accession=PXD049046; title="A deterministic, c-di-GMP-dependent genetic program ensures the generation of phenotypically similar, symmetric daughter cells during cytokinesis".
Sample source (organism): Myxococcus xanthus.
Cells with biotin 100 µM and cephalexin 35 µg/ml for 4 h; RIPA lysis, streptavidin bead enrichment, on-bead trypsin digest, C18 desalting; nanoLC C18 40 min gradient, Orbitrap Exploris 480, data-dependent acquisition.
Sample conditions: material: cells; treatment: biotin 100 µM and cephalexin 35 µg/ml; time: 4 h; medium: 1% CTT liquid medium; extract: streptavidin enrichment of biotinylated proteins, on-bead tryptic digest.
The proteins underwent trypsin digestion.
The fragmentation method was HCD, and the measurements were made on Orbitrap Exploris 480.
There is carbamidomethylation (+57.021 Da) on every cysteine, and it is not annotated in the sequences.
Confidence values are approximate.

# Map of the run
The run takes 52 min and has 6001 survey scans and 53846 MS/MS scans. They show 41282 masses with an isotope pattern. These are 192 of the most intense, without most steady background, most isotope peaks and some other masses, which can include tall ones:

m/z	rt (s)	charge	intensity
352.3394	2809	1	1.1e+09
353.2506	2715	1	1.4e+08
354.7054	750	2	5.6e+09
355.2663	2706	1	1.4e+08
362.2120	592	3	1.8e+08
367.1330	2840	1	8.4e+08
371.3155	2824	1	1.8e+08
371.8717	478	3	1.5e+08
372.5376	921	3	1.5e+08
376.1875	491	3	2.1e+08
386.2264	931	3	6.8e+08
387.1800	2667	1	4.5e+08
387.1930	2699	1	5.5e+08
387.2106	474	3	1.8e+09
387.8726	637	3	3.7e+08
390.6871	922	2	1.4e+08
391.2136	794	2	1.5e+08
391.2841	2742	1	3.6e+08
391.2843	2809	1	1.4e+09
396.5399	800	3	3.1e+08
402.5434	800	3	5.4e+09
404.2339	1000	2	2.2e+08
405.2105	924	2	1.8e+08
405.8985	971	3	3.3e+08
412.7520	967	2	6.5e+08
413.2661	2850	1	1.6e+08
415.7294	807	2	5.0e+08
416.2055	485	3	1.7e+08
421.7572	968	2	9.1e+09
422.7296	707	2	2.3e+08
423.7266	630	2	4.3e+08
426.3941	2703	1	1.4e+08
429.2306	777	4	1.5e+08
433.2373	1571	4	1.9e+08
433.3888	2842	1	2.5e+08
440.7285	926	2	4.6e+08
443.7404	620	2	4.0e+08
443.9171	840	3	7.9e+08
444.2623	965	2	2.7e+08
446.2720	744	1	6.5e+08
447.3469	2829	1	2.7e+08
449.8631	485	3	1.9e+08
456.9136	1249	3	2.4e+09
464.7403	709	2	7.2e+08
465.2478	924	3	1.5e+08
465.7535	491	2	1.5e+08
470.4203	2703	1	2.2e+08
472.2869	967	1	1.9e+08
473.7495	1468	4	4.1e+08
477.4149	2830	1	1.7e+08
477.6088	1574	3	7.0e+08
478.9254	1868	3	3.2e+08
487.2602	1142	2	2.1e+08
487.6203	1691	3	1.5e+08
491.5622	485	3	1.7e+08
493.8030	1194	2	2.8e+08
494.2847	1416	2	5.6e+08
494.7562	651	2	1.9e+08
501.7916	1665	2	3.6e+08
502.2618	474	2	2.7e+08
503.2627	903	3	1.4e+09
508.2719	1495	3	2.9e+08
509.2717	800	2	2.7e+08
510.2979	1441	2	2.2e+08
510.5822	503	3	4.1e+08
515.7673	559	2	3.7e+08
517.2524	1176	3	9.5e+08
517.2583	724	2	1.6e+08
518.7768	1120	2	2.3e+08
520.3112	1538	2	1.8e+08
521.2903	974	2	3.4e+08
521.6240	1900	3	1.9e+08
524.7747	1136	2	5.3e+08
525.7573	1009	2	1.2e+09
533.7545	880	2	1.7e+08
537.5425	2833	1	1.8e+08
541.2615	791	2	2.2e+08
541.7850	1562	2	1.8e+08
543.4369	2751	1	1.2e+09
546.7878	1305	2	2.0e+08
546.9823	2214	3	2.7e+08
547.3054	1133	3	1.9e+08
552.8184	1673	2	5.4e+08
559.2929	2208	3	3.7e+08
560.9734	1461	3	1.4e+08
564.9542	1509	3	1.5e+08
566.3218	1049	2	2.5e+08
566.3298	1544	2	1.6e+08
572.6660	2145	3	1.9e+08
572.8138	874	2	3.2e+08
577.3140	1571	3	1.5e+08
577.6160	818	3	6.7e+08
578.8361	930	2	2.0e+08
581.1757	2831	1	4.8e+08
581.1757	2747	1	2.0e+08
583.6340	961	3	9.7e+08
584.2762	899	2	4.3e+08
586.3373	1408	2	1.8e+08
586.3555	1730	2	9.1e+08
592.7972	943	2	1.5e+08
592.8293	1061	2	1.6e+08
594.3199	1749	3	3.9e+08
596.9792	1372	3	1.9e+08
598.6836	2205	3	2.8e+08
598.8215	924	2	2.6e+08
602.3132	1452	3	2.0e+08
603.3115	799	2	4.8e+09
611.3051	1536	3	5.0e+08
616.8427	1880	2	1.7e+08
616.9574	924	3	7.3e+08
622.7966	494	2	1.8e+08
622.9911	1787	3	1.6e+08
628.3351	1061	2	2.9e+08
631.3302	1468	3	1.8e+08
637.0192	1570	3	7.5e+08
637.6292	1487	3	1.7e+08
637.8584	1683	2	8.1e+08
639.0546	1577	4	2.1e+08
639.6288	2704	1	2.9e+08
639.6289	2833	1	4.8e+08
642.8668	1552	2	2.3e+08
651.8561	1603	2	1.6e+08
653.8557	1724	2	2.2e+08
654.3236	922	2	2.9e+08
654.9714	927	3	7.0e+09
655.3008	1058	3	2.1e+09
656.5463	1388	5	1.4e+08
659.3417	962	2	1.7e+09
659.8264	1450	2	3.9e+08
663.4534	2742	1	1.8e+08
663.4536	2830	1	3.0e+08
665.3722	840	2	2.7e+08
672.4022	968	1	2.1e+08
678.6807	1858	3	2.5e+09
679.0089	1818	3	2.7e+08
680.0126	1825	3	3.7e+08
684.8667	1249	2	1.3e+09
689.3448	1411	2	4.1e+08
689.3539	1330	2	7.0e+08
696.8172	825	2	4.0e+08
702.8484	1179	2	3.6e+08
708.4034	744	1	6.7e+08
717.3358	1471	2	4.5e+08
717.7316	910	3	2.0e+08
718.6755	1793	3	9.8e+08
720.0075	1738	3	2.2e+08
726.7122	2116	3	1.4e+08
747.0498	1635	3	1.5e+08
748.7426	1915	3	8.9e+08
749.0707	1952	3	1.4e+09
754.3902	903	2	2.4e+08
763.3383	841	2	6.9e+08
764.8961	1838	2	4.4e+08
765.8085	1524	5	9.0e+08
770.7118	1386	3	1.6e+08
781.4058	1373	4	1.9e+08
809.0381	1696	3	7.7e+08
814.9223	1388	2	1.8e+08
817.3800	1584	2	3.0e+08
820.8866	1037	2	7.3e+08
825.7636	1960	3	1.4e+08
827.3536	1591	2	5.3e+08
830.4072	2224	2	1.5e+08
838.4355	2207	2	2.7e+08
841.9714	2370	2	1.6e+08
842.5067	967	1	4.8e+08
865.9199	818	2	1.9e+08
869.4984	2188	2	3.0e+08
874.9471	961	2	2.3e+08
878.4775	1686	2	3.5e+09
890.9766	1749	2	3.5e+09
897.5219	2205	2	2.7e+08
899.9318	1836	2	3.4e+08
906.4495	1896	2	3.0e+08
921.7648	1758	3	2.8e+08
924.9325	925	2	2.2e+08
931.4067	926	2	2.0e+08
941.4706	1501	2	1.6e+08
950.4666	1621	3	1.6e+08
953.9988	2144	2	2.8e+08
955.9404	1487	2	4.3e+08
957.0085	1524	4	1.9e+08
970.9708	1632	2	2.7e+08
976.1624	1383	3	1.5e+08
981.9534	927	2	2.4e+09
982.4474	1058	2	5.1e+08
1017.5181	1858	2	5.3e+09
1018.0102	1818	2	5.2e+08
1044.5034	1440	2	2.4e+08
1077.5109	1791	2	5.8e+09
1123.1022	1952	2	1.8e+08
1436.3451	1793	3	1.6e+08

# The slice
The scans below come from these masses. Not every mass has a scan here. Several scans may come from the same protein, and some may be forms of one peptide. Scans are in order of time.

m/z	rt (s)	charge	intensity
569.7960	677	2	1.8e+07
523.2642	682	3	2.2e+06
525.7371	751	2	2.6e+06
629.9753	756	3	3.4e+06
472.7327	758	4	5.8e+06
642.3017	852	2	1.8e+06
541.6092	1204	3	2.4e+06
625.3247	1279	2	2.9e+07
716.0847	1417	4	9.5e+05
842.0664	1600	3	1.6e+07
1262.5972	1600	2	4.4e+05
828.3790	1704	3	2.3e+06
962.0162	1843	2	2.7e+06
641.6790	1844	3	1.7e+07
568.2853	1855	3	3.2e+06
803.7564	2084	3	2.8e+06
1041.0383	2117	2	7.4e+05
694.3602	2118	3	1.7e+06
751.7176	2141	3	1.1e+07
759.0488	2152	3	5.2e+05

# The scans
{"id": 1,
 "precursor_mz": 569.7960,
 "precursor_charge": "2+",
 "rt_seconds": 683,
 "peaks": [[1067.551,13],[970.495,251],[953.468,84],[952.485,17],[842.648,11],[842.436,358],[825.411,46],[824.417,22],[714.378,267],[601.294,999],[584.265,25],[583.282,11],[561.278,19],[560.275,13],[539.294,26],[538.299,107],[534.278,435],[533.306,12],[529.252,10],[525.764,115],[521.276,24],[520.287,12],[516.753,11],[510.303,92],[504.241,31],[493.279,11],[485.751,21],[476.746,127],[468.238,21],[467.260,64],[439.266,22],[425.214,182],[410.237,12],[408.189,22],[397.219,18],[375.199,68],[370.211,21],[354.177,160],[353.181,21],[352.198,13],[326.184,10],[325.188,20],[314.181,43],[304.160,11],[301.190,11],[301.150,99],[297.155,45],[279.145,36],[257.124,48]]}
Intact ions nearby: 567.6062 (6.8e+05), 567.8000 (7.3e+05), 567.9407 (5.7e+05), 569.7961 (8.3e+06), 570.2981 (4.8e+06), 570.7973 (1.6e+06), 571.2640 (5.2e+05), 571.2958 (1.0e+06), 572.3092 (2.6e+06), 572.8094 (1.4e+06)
Possible peptides:
1. APQQIPEAER (99%)
Source protein: succinate dehydrogenase (sdhA, Q1D6J1)
Fragment annotation:
m/z 257.12: int(QQ)
m/z 279.15: b3-H2O
m/z 297.16: b3
m/z 301.15: y5²⁺
m/z 304.16: y2
m/z 354.18: int(PQQ)
m/z 370.21: int(QQI)
m/z 375.20: y3
m/z 397.22: a4
m/z 408.19: b4-NH3
m/z 425.21: b4
m/z 467.26: int(PQQI)
m/z 476.75: y8-H2O²⁺
m/z 485.75: y8²⁺
m/z 504.24: y4
m/z 510.30: a5
m/z 520.29: b5-H2O
m/z 521.28: b5-NH3
m/z 525.76: y9-NH3²⁺
m/z 534.28: y9²⁺
m/z 538.30: b5
m/z 561.28: prec-NH3²⁺
m/z 583.28: y5-H2O
m/z 584.27: y5-NH3
m/z 601.29: y5
m/z 714.38: y6
m/z 825.41: y7-NH3
m/z 842.44: y7
m/z 952.49: y8-H2O
m/z 953.47: y8-NH3
m/z 970.50: y8
m/z 1067.55: y9

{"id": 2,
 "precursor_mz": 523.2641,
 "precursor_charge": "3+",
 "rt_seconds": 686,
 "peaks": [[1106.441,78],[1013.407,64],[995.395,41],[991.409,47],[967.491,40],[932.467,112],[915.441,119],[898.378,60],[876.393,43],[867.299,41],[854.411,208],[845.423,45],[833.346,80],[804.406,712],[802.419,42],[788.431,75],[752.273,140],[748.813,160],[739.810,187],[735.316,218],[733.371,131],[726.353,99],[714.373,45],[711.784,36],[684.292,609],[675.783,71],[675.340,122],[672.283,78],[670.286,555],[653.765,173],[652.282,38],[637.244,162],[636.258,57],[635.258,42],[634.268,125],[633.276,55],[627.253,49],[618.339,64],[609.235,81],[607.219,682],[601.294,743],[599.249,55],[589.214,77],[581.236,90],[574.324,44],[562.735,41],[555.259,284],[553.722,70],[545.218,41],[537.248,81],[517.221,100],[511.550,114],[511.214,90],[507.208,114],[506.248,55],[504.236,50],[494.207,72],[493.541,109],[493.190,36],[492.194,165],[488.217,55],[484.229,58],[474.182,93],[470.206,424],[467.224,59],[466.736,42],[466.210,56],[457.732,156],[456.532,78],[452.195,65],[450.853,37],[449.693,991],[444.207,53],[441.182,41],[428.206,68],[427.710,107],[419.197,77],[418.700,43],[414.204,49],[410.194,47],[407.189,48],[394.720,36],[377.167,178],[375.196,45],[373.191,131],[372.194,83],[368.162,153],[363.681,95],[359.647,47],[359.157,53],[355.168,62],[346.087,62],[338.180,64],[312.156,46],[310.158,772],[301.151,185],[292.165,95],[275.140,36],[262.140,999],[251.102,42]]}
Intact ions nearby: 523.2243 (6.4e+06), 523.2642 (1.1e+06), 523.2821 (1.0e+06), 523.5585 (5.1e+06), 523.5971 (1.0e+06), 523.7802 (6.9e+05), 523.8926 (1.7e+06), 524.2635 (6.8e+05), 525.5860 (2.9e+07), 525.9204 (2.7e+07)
Relative to scan 1, the neutral mass is about 429.19 Da heavier. Shared peaks include that scan's y3, y4, y5, y5²⁺ and y6. Shifted by that mass: that scan's b3 to 726.35 (b7 here), b4 to 854.41 (b8 here), b5 to 967.49 (b9 here).
Possible peptides:
1. GDTRAPQQIPEAER (90%)
Source protein: succinate dehydrogenase (sdhA, Q1D6J1)
Fragment annotation:
m/z 301.15: y5²⁺
m/z 355.17: b7-NH3²⁺
m/z 363.68: b7²⁺
m/z 375.20: y3
m/z 418.70: b8-H2O²⁺
m/z 419.20: b8-NH3²⁺
m/z 427.71: b8²⁺
m/z 504.24: y4
m/z 601.29: y5
m/z 714.37: y6
m/z 726.35: b7
m/z 854.41: b8
m/z 967.49: b9

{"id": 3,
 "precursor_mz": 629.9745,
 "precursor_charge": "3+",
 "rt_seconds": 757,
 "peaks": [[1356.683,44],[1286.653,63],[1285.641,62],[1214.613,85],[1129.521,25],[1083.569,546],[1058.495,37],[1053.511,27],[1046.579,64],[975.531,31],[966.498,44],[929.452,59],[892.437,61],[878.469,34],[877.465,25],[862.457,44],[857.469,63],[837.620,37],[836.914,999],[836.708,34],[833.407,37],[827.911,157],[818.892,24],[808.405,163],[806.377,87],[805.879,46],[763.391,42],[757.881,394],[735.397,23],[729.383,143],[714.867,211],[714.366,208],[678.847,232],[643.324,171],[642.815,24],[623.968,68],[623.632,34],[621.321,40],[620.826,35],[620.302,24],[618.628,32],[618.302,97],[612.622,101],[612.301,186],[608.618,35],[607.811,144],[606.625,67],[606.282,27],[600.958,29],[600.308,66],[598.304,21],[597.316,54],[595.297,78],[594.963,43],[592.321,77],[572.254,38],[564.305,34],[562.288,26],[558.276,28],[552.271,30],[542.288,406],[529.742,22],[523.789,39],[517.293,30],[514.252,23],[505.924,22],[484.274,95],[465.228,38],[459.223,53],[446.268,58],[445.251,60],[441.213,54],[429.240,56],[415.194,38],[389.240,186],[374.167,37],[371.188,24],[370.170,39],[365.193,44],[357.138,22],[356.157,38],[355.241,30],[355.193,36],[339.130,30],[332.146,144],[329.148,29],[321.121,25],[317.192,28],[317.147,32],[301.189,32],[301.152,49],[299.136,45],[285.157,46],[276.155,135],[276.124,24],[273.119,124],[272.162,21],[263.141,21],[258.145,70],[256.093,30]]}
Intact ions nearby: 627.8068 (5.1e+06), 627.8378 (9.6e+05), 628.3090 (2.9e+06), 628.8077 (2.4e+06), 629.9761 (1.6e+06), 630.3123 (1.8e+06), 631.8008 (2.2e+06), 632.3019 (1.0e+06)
Possible peptides:
1. SQGTSAAAMPEKHFQAAR (99%)
Source protein: succinate dehydrogenase (sdhA, Q1D6J1)
Fragment annotation:
m/z 256.09: b3-NH3
m/z 258.15: int(EK)
m/z 273.12: b3
m/z 301.15: int(SAAA)
m/z 317.15: int(GTSA)
m/z 317.19: y3
m/z 356.16: b4-H2O
m/z 357.14: b4-NH3
m/z 365.19: y6²⁺
m/z 374.17: b4
m/z 429.24: y7²⁺
m/z 445.25: y4
m/z 542.29: y9²⁺
m/z 558.28: y16³⁺
m/z 592.32: y5
m/z 607.81: y10²⁺
m/z 623.97: prec-H2O³⁺
m/z 643.32: y11²⁺
m/z 678.85: y12²⁺
m/z 714.37: y13²⁺
m/z 714.87: y13²⁺ 13C
m/z 729.38: y6
m/z 757.88: y14²⁺
m/z 808.41: y15²⁺
m/z 827.91: y16-H2O²⁺
m/z 836.91: y16²⁺
m/z 857.47: y7
m/z 892.44: y17-NH3²⁺
m/z 1083.57: y9
m/z 1214.61: y10
m/z 1285.64: y11
m/z 1286.65: y11 13C
m/z 1356.68: y12

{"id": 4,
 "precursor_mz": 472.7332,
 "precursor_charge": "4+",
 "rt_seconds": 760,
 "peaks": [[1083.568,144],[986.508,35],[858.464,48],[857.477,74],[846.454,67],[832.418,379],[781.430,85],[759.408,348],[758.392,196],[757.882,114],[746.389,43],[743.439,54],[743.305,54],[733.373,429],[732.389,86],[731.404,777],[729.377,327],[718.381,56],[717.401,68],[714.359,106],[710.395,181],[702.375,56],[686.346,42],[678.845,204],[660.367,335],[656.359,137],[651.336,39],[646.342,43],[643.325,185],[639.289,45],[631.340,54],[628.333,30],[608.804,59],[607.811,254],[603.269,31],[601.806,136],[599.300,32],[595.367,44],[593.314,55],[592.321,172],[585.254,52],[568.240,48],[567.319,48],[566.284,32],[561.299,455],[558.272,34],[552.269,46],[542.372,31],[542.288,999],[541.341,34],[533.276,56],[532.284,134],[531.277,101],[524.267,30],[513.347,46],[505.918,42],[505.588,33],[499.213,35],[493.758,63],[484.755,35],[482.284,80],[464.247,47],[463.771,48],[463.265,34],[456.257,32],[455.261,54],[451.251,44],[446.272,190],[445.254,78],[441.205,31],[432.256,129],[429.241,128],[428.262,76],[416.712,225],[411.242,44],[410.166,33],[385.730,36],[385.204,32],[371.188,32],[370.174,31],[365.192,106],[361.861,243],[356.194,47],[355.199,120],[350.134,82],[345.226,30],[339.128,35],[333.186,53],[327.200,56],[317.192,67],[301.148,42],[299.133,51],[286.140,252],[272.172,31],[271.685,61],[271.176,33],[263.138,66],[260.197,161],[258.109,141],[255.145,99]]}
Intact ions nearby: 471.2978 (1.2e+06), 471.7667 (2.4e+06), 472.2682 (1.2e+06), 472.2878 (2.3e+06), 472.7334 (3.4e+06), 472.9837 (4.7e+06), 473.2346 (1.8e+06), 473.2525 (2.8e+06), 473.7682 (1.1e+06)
The same neutral mass as scan 3, in a different charge state and at about the same time. The peaks in common include that scan's y9, y9²⁺, y10²⁺, y11²⁺, y12²⁺, y13²⁺, y14²⁺ and y16³⁺.
Possible peptides:
1. SQGTSAAAMPEKHFQAAR (99%)
Source protein: succinate dehydrogenase (sdhA, Q1D6J1)
Fragment annotation:
m/z 301.15: int(SAAA)
m/z 317.19: y3
m/z 355.20: int(PEK)
m/z 361.86: y9³⁺
m/z 365.19: y6²⁺
m/z 429.24: y7²⁺
m/z 445.25: y4
m/z 484.76: y8-H2O²⁺
m/z 493.76: y8²⁺
m/z 505.59: y14³⁺
m/z 505.92: y14³⁺ 13C
m/z 533.28: y9-H2O²⁺
m/z 542.29: y9²⁺
m/z 558.27: y16³⁺
m/z 585.25: b7-H2O
m/z 592.32: y5
m/z 599.30: y10-NH3²⁺
m/z 603.27: b7
m/z 607.81: y10²⁺
m/z 643.33: y11²⁺
m/z 678.85: y12²⁺
m/z 714.36: y13²⁺
m/z 729.38: y6
m/z 757.88: y14²⁺
m/z 857.48: y7
m/z 986.51: y8
m/z 1083.57: y9
Further peaks fit a co-eluting peptide: YADLAVHR/2 at m/z 472.75, with b3 350.13, y4 482.28, y5 595.37, y6 710.40, y7 781.43

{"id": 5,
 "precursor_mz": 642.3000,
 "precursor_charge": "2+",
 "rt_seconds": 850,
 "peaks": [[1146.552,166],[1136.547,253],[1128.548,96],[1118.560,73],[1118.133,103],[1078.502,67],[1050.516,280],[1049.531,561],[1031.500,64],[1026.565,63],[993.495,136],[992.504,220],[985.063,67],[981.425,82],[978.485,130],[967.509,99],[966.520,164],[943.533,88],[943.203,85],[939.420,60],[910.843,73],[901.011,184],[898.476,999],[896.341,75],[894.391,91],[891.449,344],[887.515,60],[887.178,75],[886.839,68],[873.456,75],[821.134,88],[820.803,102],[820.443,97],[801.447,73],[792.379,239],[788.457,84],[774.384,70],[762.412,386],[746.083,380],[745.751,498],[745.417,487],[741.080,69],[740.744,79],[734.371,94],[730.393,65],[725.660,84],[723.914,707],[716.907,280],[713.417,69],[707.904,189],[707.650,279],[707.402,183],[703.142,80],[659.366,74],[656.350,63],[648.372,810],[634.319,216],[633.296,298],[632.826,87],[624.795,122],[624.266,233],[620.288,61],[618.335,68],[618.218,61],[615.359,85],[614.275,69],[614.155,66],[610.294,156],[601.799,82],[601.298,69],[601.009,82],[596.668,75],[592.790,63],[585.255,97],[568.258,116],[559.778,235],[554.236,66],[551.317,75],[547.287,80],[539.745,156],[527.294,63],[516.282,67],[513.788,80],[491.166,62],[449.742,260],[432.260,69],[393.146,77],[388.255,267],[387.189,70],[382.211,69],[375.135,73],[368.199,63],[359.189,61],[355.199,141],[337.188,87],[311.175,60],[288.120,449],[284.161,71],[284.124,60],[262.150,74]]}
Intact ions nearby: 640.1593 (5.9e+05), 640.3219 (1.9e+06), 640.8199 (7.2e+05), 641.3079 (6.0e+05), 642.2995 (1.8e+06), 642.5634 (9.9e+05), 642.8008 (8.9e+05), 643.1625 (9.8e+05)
Possible peptides:
1. M[Oxidation]SGTENPYGLAK (99%)
Source protein: succinate dehydrogenase (sdhA, Q1D6J1)
Fragment annotation:
m/z 288.12: int(GTE)
m/z 375.14: b4-H2O
m/z 388.26: y4
m/z 393.15: b4
m/z 551.32: y5
m/z 559.78: y11-H2O²⁺
m/z 618.22: b6-H2O
m/z 633.30: prec-H2O²⁺
m/z 648.37: y6
m/z 762.41: y7
m/z 873.46: y8-H2O
m/z 891.45: y8
m/z 896.34: b8
m/z 992.50: y9
m/z 1031.50: y10-H2O
m/z 1049.53: y10
m/z 1118.56: y11-H2O
m/z 1136.55: y11

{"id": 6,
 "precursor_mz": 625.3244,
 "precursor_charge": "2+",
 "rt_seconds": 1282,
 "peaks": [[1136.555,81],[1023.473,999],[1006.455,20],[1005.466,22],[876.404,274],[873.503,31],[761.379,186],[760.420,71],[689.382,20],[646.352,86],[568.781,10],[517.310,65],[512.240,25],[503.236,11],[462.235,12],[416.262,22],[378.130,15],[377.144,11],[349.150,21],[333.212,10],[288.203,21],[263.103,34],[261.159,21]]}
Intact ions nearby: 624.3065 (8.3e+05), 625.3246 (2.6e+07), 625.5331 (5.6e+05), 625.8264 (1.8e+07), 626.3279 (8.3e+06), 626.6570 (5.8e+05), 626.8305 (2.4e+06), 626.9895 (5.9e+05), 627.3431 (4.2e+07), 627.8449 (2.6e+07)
Possible peptides:
1. GGDFLAEQVSVK (90%)
Source protein: succinate dehydrogenase (sdhA, Q1D6J1)
Fragment annotation:
m/z 333.21: y3
m/z 349.15: a4
m/z 377.14: b4
m/z 689.38: y6
m/z 760.42: y7
m/z 873.50: y8

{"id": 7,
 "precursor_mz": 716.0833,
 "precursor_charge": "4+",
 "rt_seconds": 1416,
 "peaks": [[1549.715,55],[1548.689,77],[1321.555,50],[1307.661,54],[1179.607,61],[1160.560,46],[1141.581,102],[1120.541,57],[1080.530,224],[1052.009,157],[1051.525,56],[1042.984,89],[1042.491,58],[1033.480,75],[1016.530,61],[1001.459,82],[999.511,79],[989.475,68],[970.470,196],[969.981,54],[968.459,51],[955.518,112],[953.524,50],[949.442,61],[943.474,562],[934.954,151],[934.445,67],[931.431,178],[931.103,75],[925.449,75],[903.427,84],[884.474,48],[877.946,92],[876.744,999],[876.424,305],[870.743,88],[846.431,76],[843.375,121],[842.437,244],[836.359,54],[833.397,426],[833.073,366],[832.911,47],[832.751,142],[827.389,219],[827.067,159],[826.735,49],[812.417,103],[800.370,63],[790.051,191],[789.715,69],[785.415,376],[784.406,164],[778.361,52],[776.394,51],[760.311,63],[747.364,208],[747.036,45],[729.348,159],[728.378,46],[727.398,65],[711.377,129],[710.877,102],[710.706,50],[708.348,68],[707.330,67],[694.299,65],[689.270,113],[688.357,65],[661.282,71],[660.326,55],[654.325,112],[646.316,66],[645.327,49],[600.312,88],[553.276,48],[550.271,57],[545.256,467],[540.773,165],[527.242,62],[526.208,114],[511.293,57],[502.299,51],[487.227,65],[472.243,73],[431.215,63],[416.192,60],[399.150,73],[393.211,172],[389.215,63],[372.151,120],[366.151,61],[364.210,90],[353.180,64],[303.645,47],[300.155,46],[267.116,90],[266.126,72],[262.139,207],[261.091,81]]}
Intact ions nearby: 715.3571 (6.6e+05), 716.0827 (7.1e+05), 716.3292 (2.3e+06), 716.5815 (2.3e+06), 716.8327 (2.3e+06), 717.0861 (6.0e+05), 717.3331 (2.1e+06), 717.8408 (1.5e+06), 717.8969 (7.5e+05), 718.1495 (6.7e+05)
Possible peptides:
1. AYMEGAHYANGEFIQVHPTSIPGEDK (99%)
Source protein: succinate dehydrogenase (sdhA, Q1D6J1)
Fragment annotation:
m/z 262.14: y2
m/z 266.13: int(GAH)
m/z 366.15: b3
m/z 372.15: int(ANGE)
m/z 399.15: int(PGED)
m/z 472.24: y9²⁺
m/z 527.24: y5-H2O
m/z 540.77: y10²⁺
m/z 545.26: y5
m/z 645.33: y12-H2O²⁺
m/z 654.33: y12²⁺
m/z 710.88: y13²⁺
m/z 711.38: y13²⁺ 13C
m/z 747.04: y20³⁺
m/z 760.31: b7
m/z 784.41: y14²⁺
m/z 789.72: y22³⁺
m/z 790.05: y22³⁺ 13C
m/z 846.43: y8
m/z 876.42: y24³⁺
m/z 925.45: y9-H2O
m/z 934.45: y17²⁺
m/z 943.47: y9
m/z 969.98: y18²⁺
m/z 1042.49: y19-H2O²⁺
m/z 1042.98: y19-NH3²⁺
m/z 1051.53: y19²⁺
m/z 1080.53: y10
m/z 1179.61: y11
m/z 1307.66: y12

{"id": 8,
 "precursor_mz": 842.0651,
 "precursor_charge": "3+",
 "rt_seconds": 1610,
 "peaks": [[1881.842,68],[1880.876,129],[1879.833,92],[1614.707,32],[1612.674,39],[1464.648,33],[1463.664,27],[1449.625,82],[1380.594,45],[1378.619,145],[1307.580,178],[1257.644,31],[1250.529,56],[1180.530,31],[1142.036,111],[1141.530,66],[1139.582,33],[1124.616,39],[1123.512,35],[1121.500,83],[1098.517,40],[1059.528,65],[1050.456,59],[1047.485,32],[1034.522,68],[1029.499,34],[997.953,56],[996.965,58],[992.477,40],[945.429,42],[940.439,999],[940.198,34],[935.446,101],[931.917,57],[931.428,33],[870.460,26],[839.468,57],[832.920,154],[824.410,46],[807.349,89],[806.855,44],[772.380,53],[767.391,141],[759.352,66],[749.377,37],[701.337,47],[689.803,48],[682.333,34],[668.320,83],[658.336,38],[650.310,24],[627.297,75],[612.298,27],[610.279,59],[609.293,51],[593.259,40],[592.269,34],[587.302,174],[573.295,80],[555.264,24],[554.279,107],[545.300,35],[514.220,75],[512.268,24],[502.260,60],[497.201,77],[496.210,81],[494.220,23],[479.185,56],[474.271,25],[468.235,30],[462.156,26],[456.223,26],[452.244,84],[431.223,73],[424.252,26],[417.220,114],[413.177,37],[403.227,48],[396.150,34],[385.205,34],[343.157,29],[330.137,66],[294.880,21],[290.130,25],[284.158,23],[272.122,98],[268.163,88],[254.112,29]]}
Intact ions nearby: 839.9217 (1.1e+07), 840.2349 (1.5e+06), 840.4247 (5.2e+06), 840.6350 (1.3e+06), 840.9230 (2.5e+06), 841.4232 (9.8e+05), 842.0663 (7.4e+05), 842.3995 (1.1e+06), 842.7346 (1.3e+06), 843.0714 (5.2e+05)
Possible peptides:
1. NQSTTIPGLYAAGEADYAFHGANR (99%)
Source protein: succinate dehydrogenase (sdhA, Q1D6J1)
Fragment annotation:
m/z 268.16: int(IPG)
m/z 272.12: int(STT-H2O)
m/z 290.13: int(STT)
m/z 330.14: b3
m/z 413.18: b4-H2O
m/z 417.22: y4
m/z 431.22: int(PGLY)
m/z 468.24: y8²⁺
m/z 497.20: int(DYAF)
m/z 502.26: int(PGLYA)
m/z 514.22: b5-H2O
m/z 554.28: y5
m/z 573.30: int(PGLYAA)
m/z 627.30: b6-H2O
m/z 689.80: y13²⁺
m/z 701.34: y6
m/z 772.38: y7
m/z 806.86: y15²⁺
m/z 931.43: y18-H2O²⁺
m/z 931.92: y18-NH3²⁺
m/z 935.45: y8
m/z 940.44: y18²⁺
m/z 996.97: y19²⁺
m/z 1047.49: y20²⁺
m/z 1050.46: y9
m/z 1121.50: y10
m/z 1141.53: y22²⁺
m/z 1142.04: y22²⁺ 13C
m/z 1250.53: y11
m/z 1307.58: y12
m/z 1378.62: y13
m/z 1449.63: y14
m/z 1612.67: y15
m/z 1879.83: y18

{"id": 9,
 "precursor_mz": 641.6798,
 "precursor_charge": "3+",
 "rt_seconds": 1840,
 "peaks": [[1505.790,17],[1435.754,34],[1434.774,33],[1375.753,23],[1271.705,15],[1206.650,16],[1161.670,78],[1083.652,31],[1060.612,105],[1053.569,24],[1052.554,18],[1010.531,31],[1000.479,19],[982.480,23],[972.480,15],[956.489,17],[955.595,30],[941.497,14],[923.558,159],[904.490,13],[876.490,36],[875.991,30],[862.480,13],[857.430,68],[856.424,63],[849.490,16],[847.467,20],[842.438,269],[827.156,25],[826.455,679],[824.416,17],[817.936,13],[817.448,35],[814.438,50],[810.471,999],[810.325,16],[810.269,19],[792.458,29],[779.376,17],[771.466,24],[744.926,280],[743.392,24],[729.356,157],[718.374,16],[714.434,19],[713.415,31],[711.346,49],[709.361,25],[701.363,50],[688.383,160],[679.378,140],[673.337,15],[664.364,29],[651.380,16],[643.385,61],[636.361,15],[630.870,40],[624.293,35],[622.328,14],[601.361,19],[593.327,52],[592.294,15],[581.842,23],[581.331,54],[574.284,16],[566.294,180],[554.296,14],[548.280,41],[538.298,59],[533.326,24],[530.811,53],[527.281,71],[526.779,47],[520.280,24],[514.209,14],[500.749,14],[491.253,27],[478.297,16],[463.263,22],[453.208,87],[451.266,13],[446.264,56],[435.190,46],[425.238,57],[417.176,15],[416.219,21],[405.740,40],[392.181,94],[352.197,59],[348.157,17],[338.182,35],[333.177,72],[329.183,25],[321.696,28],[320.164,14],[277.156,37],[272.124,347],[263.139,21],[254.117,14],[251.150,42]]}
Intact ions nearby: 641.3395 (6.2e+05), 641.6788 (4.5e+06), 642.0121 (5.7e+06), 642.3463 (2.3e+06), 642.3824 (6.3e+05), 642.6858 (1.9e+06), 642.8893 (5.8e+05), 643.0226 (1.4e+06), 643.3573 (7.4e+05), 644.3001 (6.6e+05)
Possible peptides:
1. DGVYLDVTHIPAPVLDAK (99%)
Source protein: succinate dehydrogenase (sdhA, Q1D6J1)
Fragment annotation:
m/z 251.15: int(HI)
m/z 254.12: b3-H2O
m/z 263.14: int(VY)
m/z 272.12: b3
m/z 277.16: int(YL)
m/z 321.70: y6²⁺
m/z 333.18: y3
m/z 338.18: int(VTH)
m/z 352.20: int(THI)
m/z 392.18: int(YLD)
m/z 405.74: y8²⁺
m/z 417.18: b4-H2O
m/z 425.24: int(PVLD)
m/z 435.19: b4
m/z 446.26: y4
m/z 451.27: int(VTHI)
m/z 453.21: int(DVTH)
m/z 491.25: int(VYLD)
m/z 500.75: b9²⁺
m/z 520.28: a5
m/z 530.81: y10²⁺
m/z 548.28: b5
m/z 581.33: y11²⁺
m/z 593.33: int(PAPVLD)
m/z 630.87: y12²⁺
m/z 679.38: y13-H2O²⁺
m/z 688.38: y13²⁺
m/z 713.42: y7
m/z 744.93: y14²⁺
m/z 792.46: y8-H2O
m/z 810.47: y8
m/z 817.45: y15-H2O²⁺
m/z 817.94: y15-NH3²⁺
m/z 826.46: y15²⁺
m/z 875.99: y16²⁺
m/z 876.49: y16²⁺ 13C
m/z 904.49: y17²⁺
m/z 923.56: y9
m/z 972.48: a9
m/z 982.48: b9-H2O
m/z 1000.48: b9
m/z 1060.61: y10
m/z 1161.67: y11
m/z 1375.75: y13

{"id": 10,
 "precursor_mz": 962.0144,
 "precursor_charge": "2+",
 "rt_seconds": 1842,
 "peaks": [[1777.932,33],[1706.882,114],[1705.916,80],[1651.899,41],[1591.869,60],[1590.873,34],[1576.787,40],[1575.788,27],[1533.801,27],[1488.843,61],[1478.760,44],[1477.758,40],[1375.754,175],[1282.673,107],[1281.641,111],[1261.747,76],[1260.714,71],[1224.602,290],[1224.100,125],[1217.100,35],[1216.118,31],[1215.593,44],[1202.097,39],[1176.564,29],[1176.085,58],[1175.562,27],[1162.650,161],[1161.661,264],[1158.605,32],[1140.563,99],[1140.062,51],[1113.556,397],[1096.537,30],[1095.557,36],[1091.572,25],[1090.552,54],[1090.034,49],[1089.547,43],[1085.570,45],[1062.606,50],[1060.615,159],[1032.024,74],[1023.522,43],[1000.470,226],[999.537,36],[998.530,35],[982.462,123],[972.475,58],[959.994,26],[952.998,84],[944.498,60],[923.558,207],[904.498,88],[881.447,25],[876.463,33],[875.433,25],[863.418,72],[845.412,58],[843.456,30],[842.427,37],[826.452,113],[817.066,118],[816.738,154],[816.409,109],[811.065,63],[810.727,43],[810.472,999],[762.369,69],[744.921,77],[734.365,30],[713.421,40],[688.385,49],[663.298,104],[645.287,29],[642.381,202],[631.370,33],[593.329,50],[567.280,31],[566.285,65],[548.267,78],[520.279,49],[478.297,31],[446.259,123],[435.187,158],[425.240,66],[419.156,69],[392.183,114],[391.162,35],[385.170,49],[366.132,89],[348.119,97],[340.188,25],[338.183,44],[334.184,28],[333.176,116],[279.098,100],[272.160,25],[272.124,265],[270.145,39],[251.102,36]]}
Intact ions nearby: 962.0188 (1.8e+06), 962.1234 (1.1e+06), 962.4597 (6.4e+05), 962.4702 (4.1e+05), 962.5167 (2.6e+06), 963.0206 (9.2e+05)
The same neutral mass as scan 9, at another charge and at about the same time. The peaks in common include that scan's y9, y10, y11, y13, y13²⁺, y14²⁺, y15²⁺ and y17²⁺.
Possible peptides:
1. DGVYLDVTHIPAPVLDAK (99%)
Source protein: succinate dehydrogenase (sdhA, Q1D6J1)
Fragment annotation:
m/z 272.12: b3
m/z 333.18: y3
m/z 338.18: int(VTH)
m/z 392.18: int(YLD)
m/z 425.24: int(PVLD)
m/z 435.19: b4
m/z 446.26: y4
m/z 520.28: a5
m/z 548.27: b5
m/z 593.33: int(PAPVLD)
m/z 642.38: y6
m/z 645.29: b6-H2O
m/z 663.30: b6
m/z 688.39: y13²⁺
m/z 713.42: y7
m/z 744.92: y14²⁺
m/z 762.37: b7
m/z 810.47: y8
m/z 826.45: y15²⁺
m/z 845.41: b8-H2O
m/z 863.42: b8
m/z 904.50: y17²⁺
m/z 923.56: y9
m/z 953.00: prec-H2O²⁺
m/z 972.48: a9
m/z 982.46: b9-H2O
m/z 1000.47: b9
m/z 1060.62: y10
m/z 1095.56: b10-H2O
m/z 1113.56: b10
m/z 1161.66: y11
m/z 1260.71: y12
m/z 1281.64: b12
m/z 1375.75: y13
m/z 1477.76: b14
m/z 1478.76: b14 13C
m/z 1488.84: y14
m/z 1590.87: b15
m/z 1591.87: b15 13C
m/z 1651.90: y15

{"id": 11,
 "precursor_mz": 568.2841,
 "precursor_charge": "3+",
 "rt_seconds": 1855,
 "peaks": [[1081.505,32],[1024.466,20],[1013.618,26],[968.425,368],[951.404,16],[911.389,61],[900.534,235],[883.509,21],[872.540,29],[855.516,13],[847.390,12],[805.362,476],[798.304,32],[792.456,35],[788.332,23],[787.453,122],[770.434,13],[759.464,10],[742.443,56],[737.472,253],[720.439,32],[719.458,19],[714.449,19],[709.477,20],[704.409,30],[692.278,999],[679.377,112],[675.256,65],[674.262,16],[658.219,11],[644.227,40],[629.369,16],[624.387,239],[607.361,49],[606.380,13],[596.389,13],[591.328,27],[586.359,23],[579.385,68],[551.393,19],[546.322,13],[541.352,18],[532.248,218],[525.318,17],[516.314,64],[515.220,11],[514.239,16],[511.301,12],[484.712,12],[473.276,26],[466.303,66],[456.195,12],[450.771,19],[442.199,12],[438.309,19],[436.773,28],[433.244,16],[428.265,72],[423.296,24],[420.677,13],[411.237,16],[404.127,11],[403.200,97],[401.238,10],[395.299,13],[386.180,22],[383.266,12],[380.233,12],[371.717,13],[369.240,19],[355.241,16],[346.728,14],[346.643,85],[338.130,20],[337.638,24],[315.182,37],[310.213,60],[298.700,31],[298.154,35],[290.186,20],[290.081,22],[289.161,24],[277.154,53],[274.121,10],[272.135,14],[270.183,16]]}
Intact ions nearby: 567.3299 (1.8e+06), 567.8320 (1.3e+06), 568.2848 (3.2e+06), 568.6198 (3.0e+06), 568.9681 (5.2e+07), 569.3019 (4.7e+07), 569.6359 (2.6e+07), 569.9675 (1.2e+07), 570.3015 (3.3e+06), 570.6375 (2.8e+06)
Possible peptides:
1. GM[Oxidation]CHAAPGIIYLLDR (90%)
Source protein: succinate dehydrogenase (sdhA, Q1D6J1)
Fragment annotation:
m/z 272.14: y2-H2O
m/z 456.20: b9²⁺
m/z 473.28: y8-NH3²⁺
m/z 516.31: y4
m/z 644.23: b6
m/z 679.38: y5
m/z 792.46: y6
m/z 798.30: b8
m/z 847.39: b9-CH4SO
m/z 911.39: b9
m/z 1024.47: b10
Further peaks fit a co-eluting peptide: WKLPVIYICENNR/3 at m/z 568.97, with y2 289.16, b2 315.18, b3 428.27, b4 525.32, y4 532.25, b5 624.39, y5 692.28, b6 737.47, y6 805.36, b7 900.53, y7 968.43, b8 1013.62, y8 1081.51

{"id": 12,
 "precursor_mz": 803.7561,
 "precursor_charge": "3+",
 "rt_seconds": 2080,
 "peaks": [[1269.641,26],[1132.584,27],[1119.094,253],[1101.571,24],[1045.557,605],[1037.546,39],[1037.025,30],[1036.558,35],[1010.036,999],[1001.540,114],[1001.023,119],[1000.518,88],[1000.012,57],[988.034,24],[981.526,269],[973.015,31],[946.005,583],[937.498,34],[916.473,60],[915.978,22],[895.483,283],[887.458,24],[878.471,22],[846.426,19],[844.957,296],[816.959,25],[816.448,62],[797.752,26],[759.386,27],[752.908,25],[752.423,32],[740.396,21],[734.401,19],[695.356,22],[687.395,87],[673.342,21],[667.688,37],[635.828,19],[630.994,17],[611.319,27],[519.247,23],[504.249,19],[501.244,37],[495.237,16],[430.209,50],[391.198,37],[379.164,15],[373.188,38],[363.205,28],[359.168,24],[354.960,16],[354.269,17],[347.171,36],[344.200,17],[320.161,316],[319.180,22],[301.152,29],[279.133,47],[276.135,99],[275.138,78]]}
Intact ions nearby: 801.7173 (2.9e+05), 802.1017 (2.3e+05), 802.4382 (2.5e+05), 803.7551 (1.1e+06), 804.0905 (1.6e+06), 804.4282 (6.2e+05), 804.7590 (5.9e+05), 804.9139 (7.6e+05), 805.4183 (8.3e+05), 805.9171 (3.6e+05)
Possible peptides:
1. TAFAGATTGQQLLYALDEQVRR (90%)
Source protein: succinate dehydrogenase (sdhA, Q1D6J1)
Fragment annotation:
m/z 276.14: int(FAG)
m/z 301.15: int(AGAT)
m/z 320.16: b3
m/z 344.20: y5²⁺
m/z 347.17: int(AFAG)
m/z 363.21: a4
m/z 373.19: b4-H2O
m/z 391.20: b4
m/z 430.21: b5-H2O
m/z 501.24: b6-H2O
m/z 687.40: y5
m/z 752.42: y12²⁺
m/z 797.75: prec-H2O³⁺
m/z 816.45: y13²⁺
m/z 844.96: y14²⁺
m/z 895.48: y15²⁺
m/z 937.50: y16-NH3²⁺
m/z 946.01: y16²⁺
m/z 973.02: y17-NH3²⁺
m/z 981.53: y17²⁺
m/z 1001.02: y18-H2O²⁺
m/z 1010.04: y18²⁺
m/z 1036.56: y19-H2O²⁺
m/z 1045.56: y19²⁺
m/z 1119.09: y20²⁺
m/z 1132.58: y9-NH3

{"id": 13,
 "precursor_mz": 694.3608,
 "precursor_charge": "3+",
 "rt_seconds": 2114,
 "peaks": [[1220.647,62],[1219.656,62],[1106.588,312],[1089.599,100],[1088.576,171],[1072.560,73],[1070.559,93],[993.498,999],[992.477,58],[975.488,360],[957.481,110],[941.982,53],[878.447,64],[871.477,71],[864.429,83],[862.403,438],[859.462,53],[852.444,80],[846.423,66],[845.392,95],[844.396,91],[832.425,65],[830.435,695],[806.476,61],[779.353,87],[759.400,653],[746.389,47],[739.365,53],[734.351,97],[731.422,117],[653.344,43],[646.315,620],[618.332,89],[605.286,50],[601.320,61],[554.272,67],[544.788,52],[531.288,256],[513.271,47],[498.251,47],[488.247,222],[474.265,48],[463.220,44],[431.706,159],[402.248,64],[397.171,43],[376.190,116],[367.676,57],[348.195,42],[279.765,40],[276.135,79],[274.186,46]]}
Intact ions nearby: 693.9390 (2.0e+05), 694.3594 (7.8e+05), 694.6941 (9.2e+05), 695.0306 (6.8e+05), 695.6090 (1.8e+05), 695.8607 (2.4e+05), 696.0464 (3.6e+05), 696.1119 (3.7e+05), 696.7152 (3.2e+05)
Possible peptides:
1. FAGATTGQQLLYALDEQVR (99%)
Source protein: succinate dehydrogenase (sdhA, Q1D6J1)
Fragment annotation:
m/z 274.19: y2
m/z 276.14: b3
m/z 348.20: int(LYA)
m/z 402.25: y3
m/z 463.22: int(YALD)
m/z 488.25: y8-H2O²⁺
m/z 513.27: y4-H2O
m/z 531.29: y4
m/z 544.79: y9-H2O²⁺
m/z 646.32: y5
m/z 734.35: b8
m/z 759.40: y6
m/z 830.44: y7
m/z 844.40: b9-H2O
m/z 845.39: b9-NH3
m/z 862.40: b9
m/z 957.48: b10-H2O
m/z 975.49: b10
m/z 993.50: y8
m/z 1070.56: b11-H2O
m/z 1088.58: b11
m/z 1106.59: y9
m/z 1219.66: y10

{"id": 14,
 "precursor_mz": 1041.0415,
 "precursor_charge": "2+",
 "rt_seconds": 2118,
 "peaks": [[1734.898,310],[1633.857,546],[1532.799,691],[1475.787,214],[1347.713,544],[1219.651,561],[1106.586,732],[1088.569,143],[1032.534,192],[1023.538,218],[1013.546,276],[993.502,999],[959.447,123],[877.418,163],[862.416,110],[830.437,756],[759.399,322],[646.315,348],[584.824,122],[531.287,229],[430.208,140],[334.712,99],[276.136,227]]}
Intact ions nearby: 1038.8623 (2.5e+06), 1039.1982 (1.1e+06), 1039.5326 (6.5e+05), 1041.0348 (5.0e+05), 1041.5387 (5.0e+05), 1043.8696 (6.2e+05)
Same neutral mass as scan 13, at another charge and at about the same time. Recurring here: that scan's b9, b11, y4, y5, y6, y7, y8 and y9.
Possible peptides:
1. FAGATTGQQLLYALDEQVR (99%)
Source protein: succinate dehydrogenase (sdhA, Q1D6J1)
Fragment annotation:
m/z 276.14: b3
m/z 430.21: b5-H2O
m/z 531.29: y4
m/z 646.32: y5
m/z 759.40: y6
m/z 830.44: y7
m/z 862.42: b9
m/z 993.50: y8
m/z 1032.53: prec-NH3²⁺
m/z 1088.57: b11
m/z 1106.59: y9
m/z 1347.71: y11
m/z 1475.79: y12
m/z 1532.80: y13
m/z 1633.86: y14
m/z 1734.90: y15

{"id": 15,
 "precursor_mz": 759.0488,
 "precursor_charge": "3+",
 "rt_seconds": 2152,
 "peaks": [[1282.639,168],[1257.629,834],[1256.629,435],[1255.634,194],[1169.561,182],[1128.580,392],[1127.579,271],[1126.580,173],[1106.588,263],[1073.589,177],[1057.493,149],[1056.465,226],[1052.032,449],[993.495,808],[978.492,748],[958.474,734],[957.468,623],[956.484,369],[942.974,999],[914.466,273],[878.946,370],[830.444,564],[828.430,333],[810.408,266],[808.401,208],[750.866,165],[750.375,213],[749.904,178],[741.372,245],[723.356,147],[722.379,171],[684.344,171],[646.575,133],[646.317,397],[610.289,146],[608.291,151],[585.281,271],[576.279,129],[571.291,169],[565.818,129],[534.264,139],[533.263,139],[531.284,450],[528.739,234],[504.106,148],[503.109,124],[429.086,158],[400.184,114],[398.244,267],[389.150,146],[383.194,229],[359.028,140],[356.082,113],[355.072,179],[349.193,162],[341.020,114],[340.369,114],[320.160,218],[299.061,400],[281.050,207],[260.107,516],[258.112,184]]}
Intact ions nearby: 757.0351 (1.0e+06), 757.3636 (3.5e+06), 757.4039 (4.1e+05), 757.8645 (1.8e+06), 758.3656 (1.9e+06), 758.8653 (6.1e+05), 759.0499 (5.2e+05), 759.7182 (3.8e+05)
Possible peptides: none found

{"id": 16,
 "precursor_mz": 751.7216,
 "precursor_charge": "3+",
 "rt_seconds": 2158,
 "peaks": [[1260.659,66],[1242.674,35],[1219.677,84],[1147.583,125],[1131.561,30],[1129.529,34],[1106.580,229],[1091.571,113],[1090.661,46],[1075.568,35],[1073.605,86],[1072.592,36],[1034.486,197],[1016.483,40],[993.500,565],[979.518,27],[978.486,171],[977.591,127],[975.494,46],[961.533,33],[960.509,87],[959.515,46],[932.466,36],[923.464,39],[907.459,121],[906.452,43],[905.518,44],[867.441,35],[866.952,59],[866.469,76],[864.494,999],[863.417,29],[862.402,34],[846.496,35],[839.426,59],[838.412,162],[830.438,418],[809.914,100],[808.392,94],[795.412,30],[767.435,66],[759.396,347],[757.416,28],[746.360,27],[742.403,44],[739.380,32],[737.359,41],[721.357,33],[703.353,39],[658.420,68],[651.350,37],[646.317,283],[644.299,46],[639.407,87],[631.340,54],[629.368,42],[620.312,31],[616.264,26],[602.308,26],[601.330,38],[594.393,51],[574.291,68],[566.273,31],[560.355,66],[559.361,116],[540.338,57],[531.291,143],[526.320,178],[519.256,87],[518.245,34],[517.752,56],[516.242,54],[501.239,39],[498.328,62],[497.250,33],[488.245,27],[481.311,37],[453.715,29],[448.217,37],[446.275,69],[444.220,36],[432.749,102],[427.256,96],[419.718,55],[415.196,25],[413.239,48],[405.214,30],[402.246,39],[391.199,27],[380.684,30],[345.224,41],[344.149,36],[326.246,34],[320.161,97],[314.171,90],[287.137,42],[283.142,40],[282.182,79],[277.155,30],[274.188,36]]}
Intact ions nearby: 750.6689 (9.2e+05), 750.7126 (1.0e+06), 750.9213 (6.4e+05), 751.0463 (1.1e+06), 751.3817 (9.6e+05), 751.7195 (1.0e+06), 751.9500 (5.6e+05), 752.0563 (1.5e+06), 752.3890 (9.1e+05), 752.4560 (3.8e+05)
Against scan 12, this peptide measures about 156.10 Da lighter. The peaks in common include that scan's b3 and b4. Shifted by that mass: scan 12's y5 to 531.29 (y4 here).
Possible peptides:
1. TAFAGATTGQQLLYALDEQVR (99%)
Source protein: succinate dehydrogenase (sdhA, Q1D6J1)
Fragment annotation:
m/z 274.19: y2
m/z 287.14: int(TGQ)
m/z 320.16: b3
m/z 391.20: b4
m/z 402.25: y3
m/z 415.20: int(TGQQ)
m/z 448.22: b5
m/z 488.25: y8-H2O²⁺
m/z 497.25: y8²⁺
m/z 501.24: b6-H2O
m/z 519.26: b6
m/z 531.29: y4
m/z 601.33: y10-H2O²⁺
m/z 620.31: b7
m/z 646.32: y5
m/z 703.35: b8-H2O
m/z 721.36: b8
m/z 759.40: y6
m/z 830.44: y7
m/z 923.46: y17-NH3²⁺
m/z 975.49: y8-H2O
m/z 993.50: y8
m/z 1016.48: b11-H2O
m/z 1034.49: b11
m/z 1106.58: y9
m/z 1147.58: b12
m/z 1219.68: y10
m/z 1260.66: b13
Further peaks fit a co-eluting peptide: VLAELLPPLLPDGR/2 at m/z 751.95, with b4 413.24, y4 444.22, b5 526.32, b6 639.41, y8 864.49, y10 1090.66

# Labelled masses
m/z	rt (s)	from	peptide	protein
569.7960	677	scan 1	APQQIPEAER	sdhA
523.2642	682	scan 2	GDTRAPQQIPEAER	sdhA
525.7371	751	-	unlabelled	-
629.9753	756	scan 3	SQGTSAAAMPEKHFQAAR	sdhA
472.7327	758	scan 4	SQGTSAAAMPEKHFQAAR	sdhA
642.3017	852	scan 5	M[Oxidation]SGTENPYGLAK	sdhA
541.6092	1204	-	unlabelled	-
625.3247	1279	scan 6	GGDFLAEQVSVK	sdhA
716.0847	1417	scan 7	AYMEGAHYANGEFIQVHPTSIPGEDK	sdhA
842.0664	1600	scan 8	NQSTTIPGLYAAGEADYAFHGANR	sdhA
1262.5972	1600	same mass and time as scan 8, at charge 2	NQSTTIPGLYAAGEADYAFHGANR	sdhA
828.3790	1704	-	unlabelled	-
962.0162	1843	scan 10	DGVYLDVTHIPAPVLDAK	sdhA
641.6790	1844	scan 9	DGVYLDVTHIPAPVLDAK	sdhA
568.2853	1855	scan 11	GM[Oxidation]CHAAPGIIYLLDR	sdhA
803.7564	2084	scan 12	TAFAGATTGQQLLYALDEQVRR	sdhA
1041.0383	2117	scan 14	FAGATTGQQLLYALDEQVR	sdhA
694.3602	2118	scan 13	FAGATTGQQLLYALDEQVR	sdhA
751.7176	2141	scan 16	TAFAGATTGQQLLYALDEQVR	sdhA
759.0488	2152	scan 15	unlabelled	-

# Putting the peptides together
- Scans 1, 2, 3, 4, 5, 6, 7, 8, 9, 10, 11, 12, 13, 14 and 16: 12 peptides of succinate dehydrogenase (sdhA, Q1D6J1). These scans cover residues 74-100, 126-147, 222-247, 269-282, 321-338, 392-415, 441-458 and 471-482 of its 626 residues.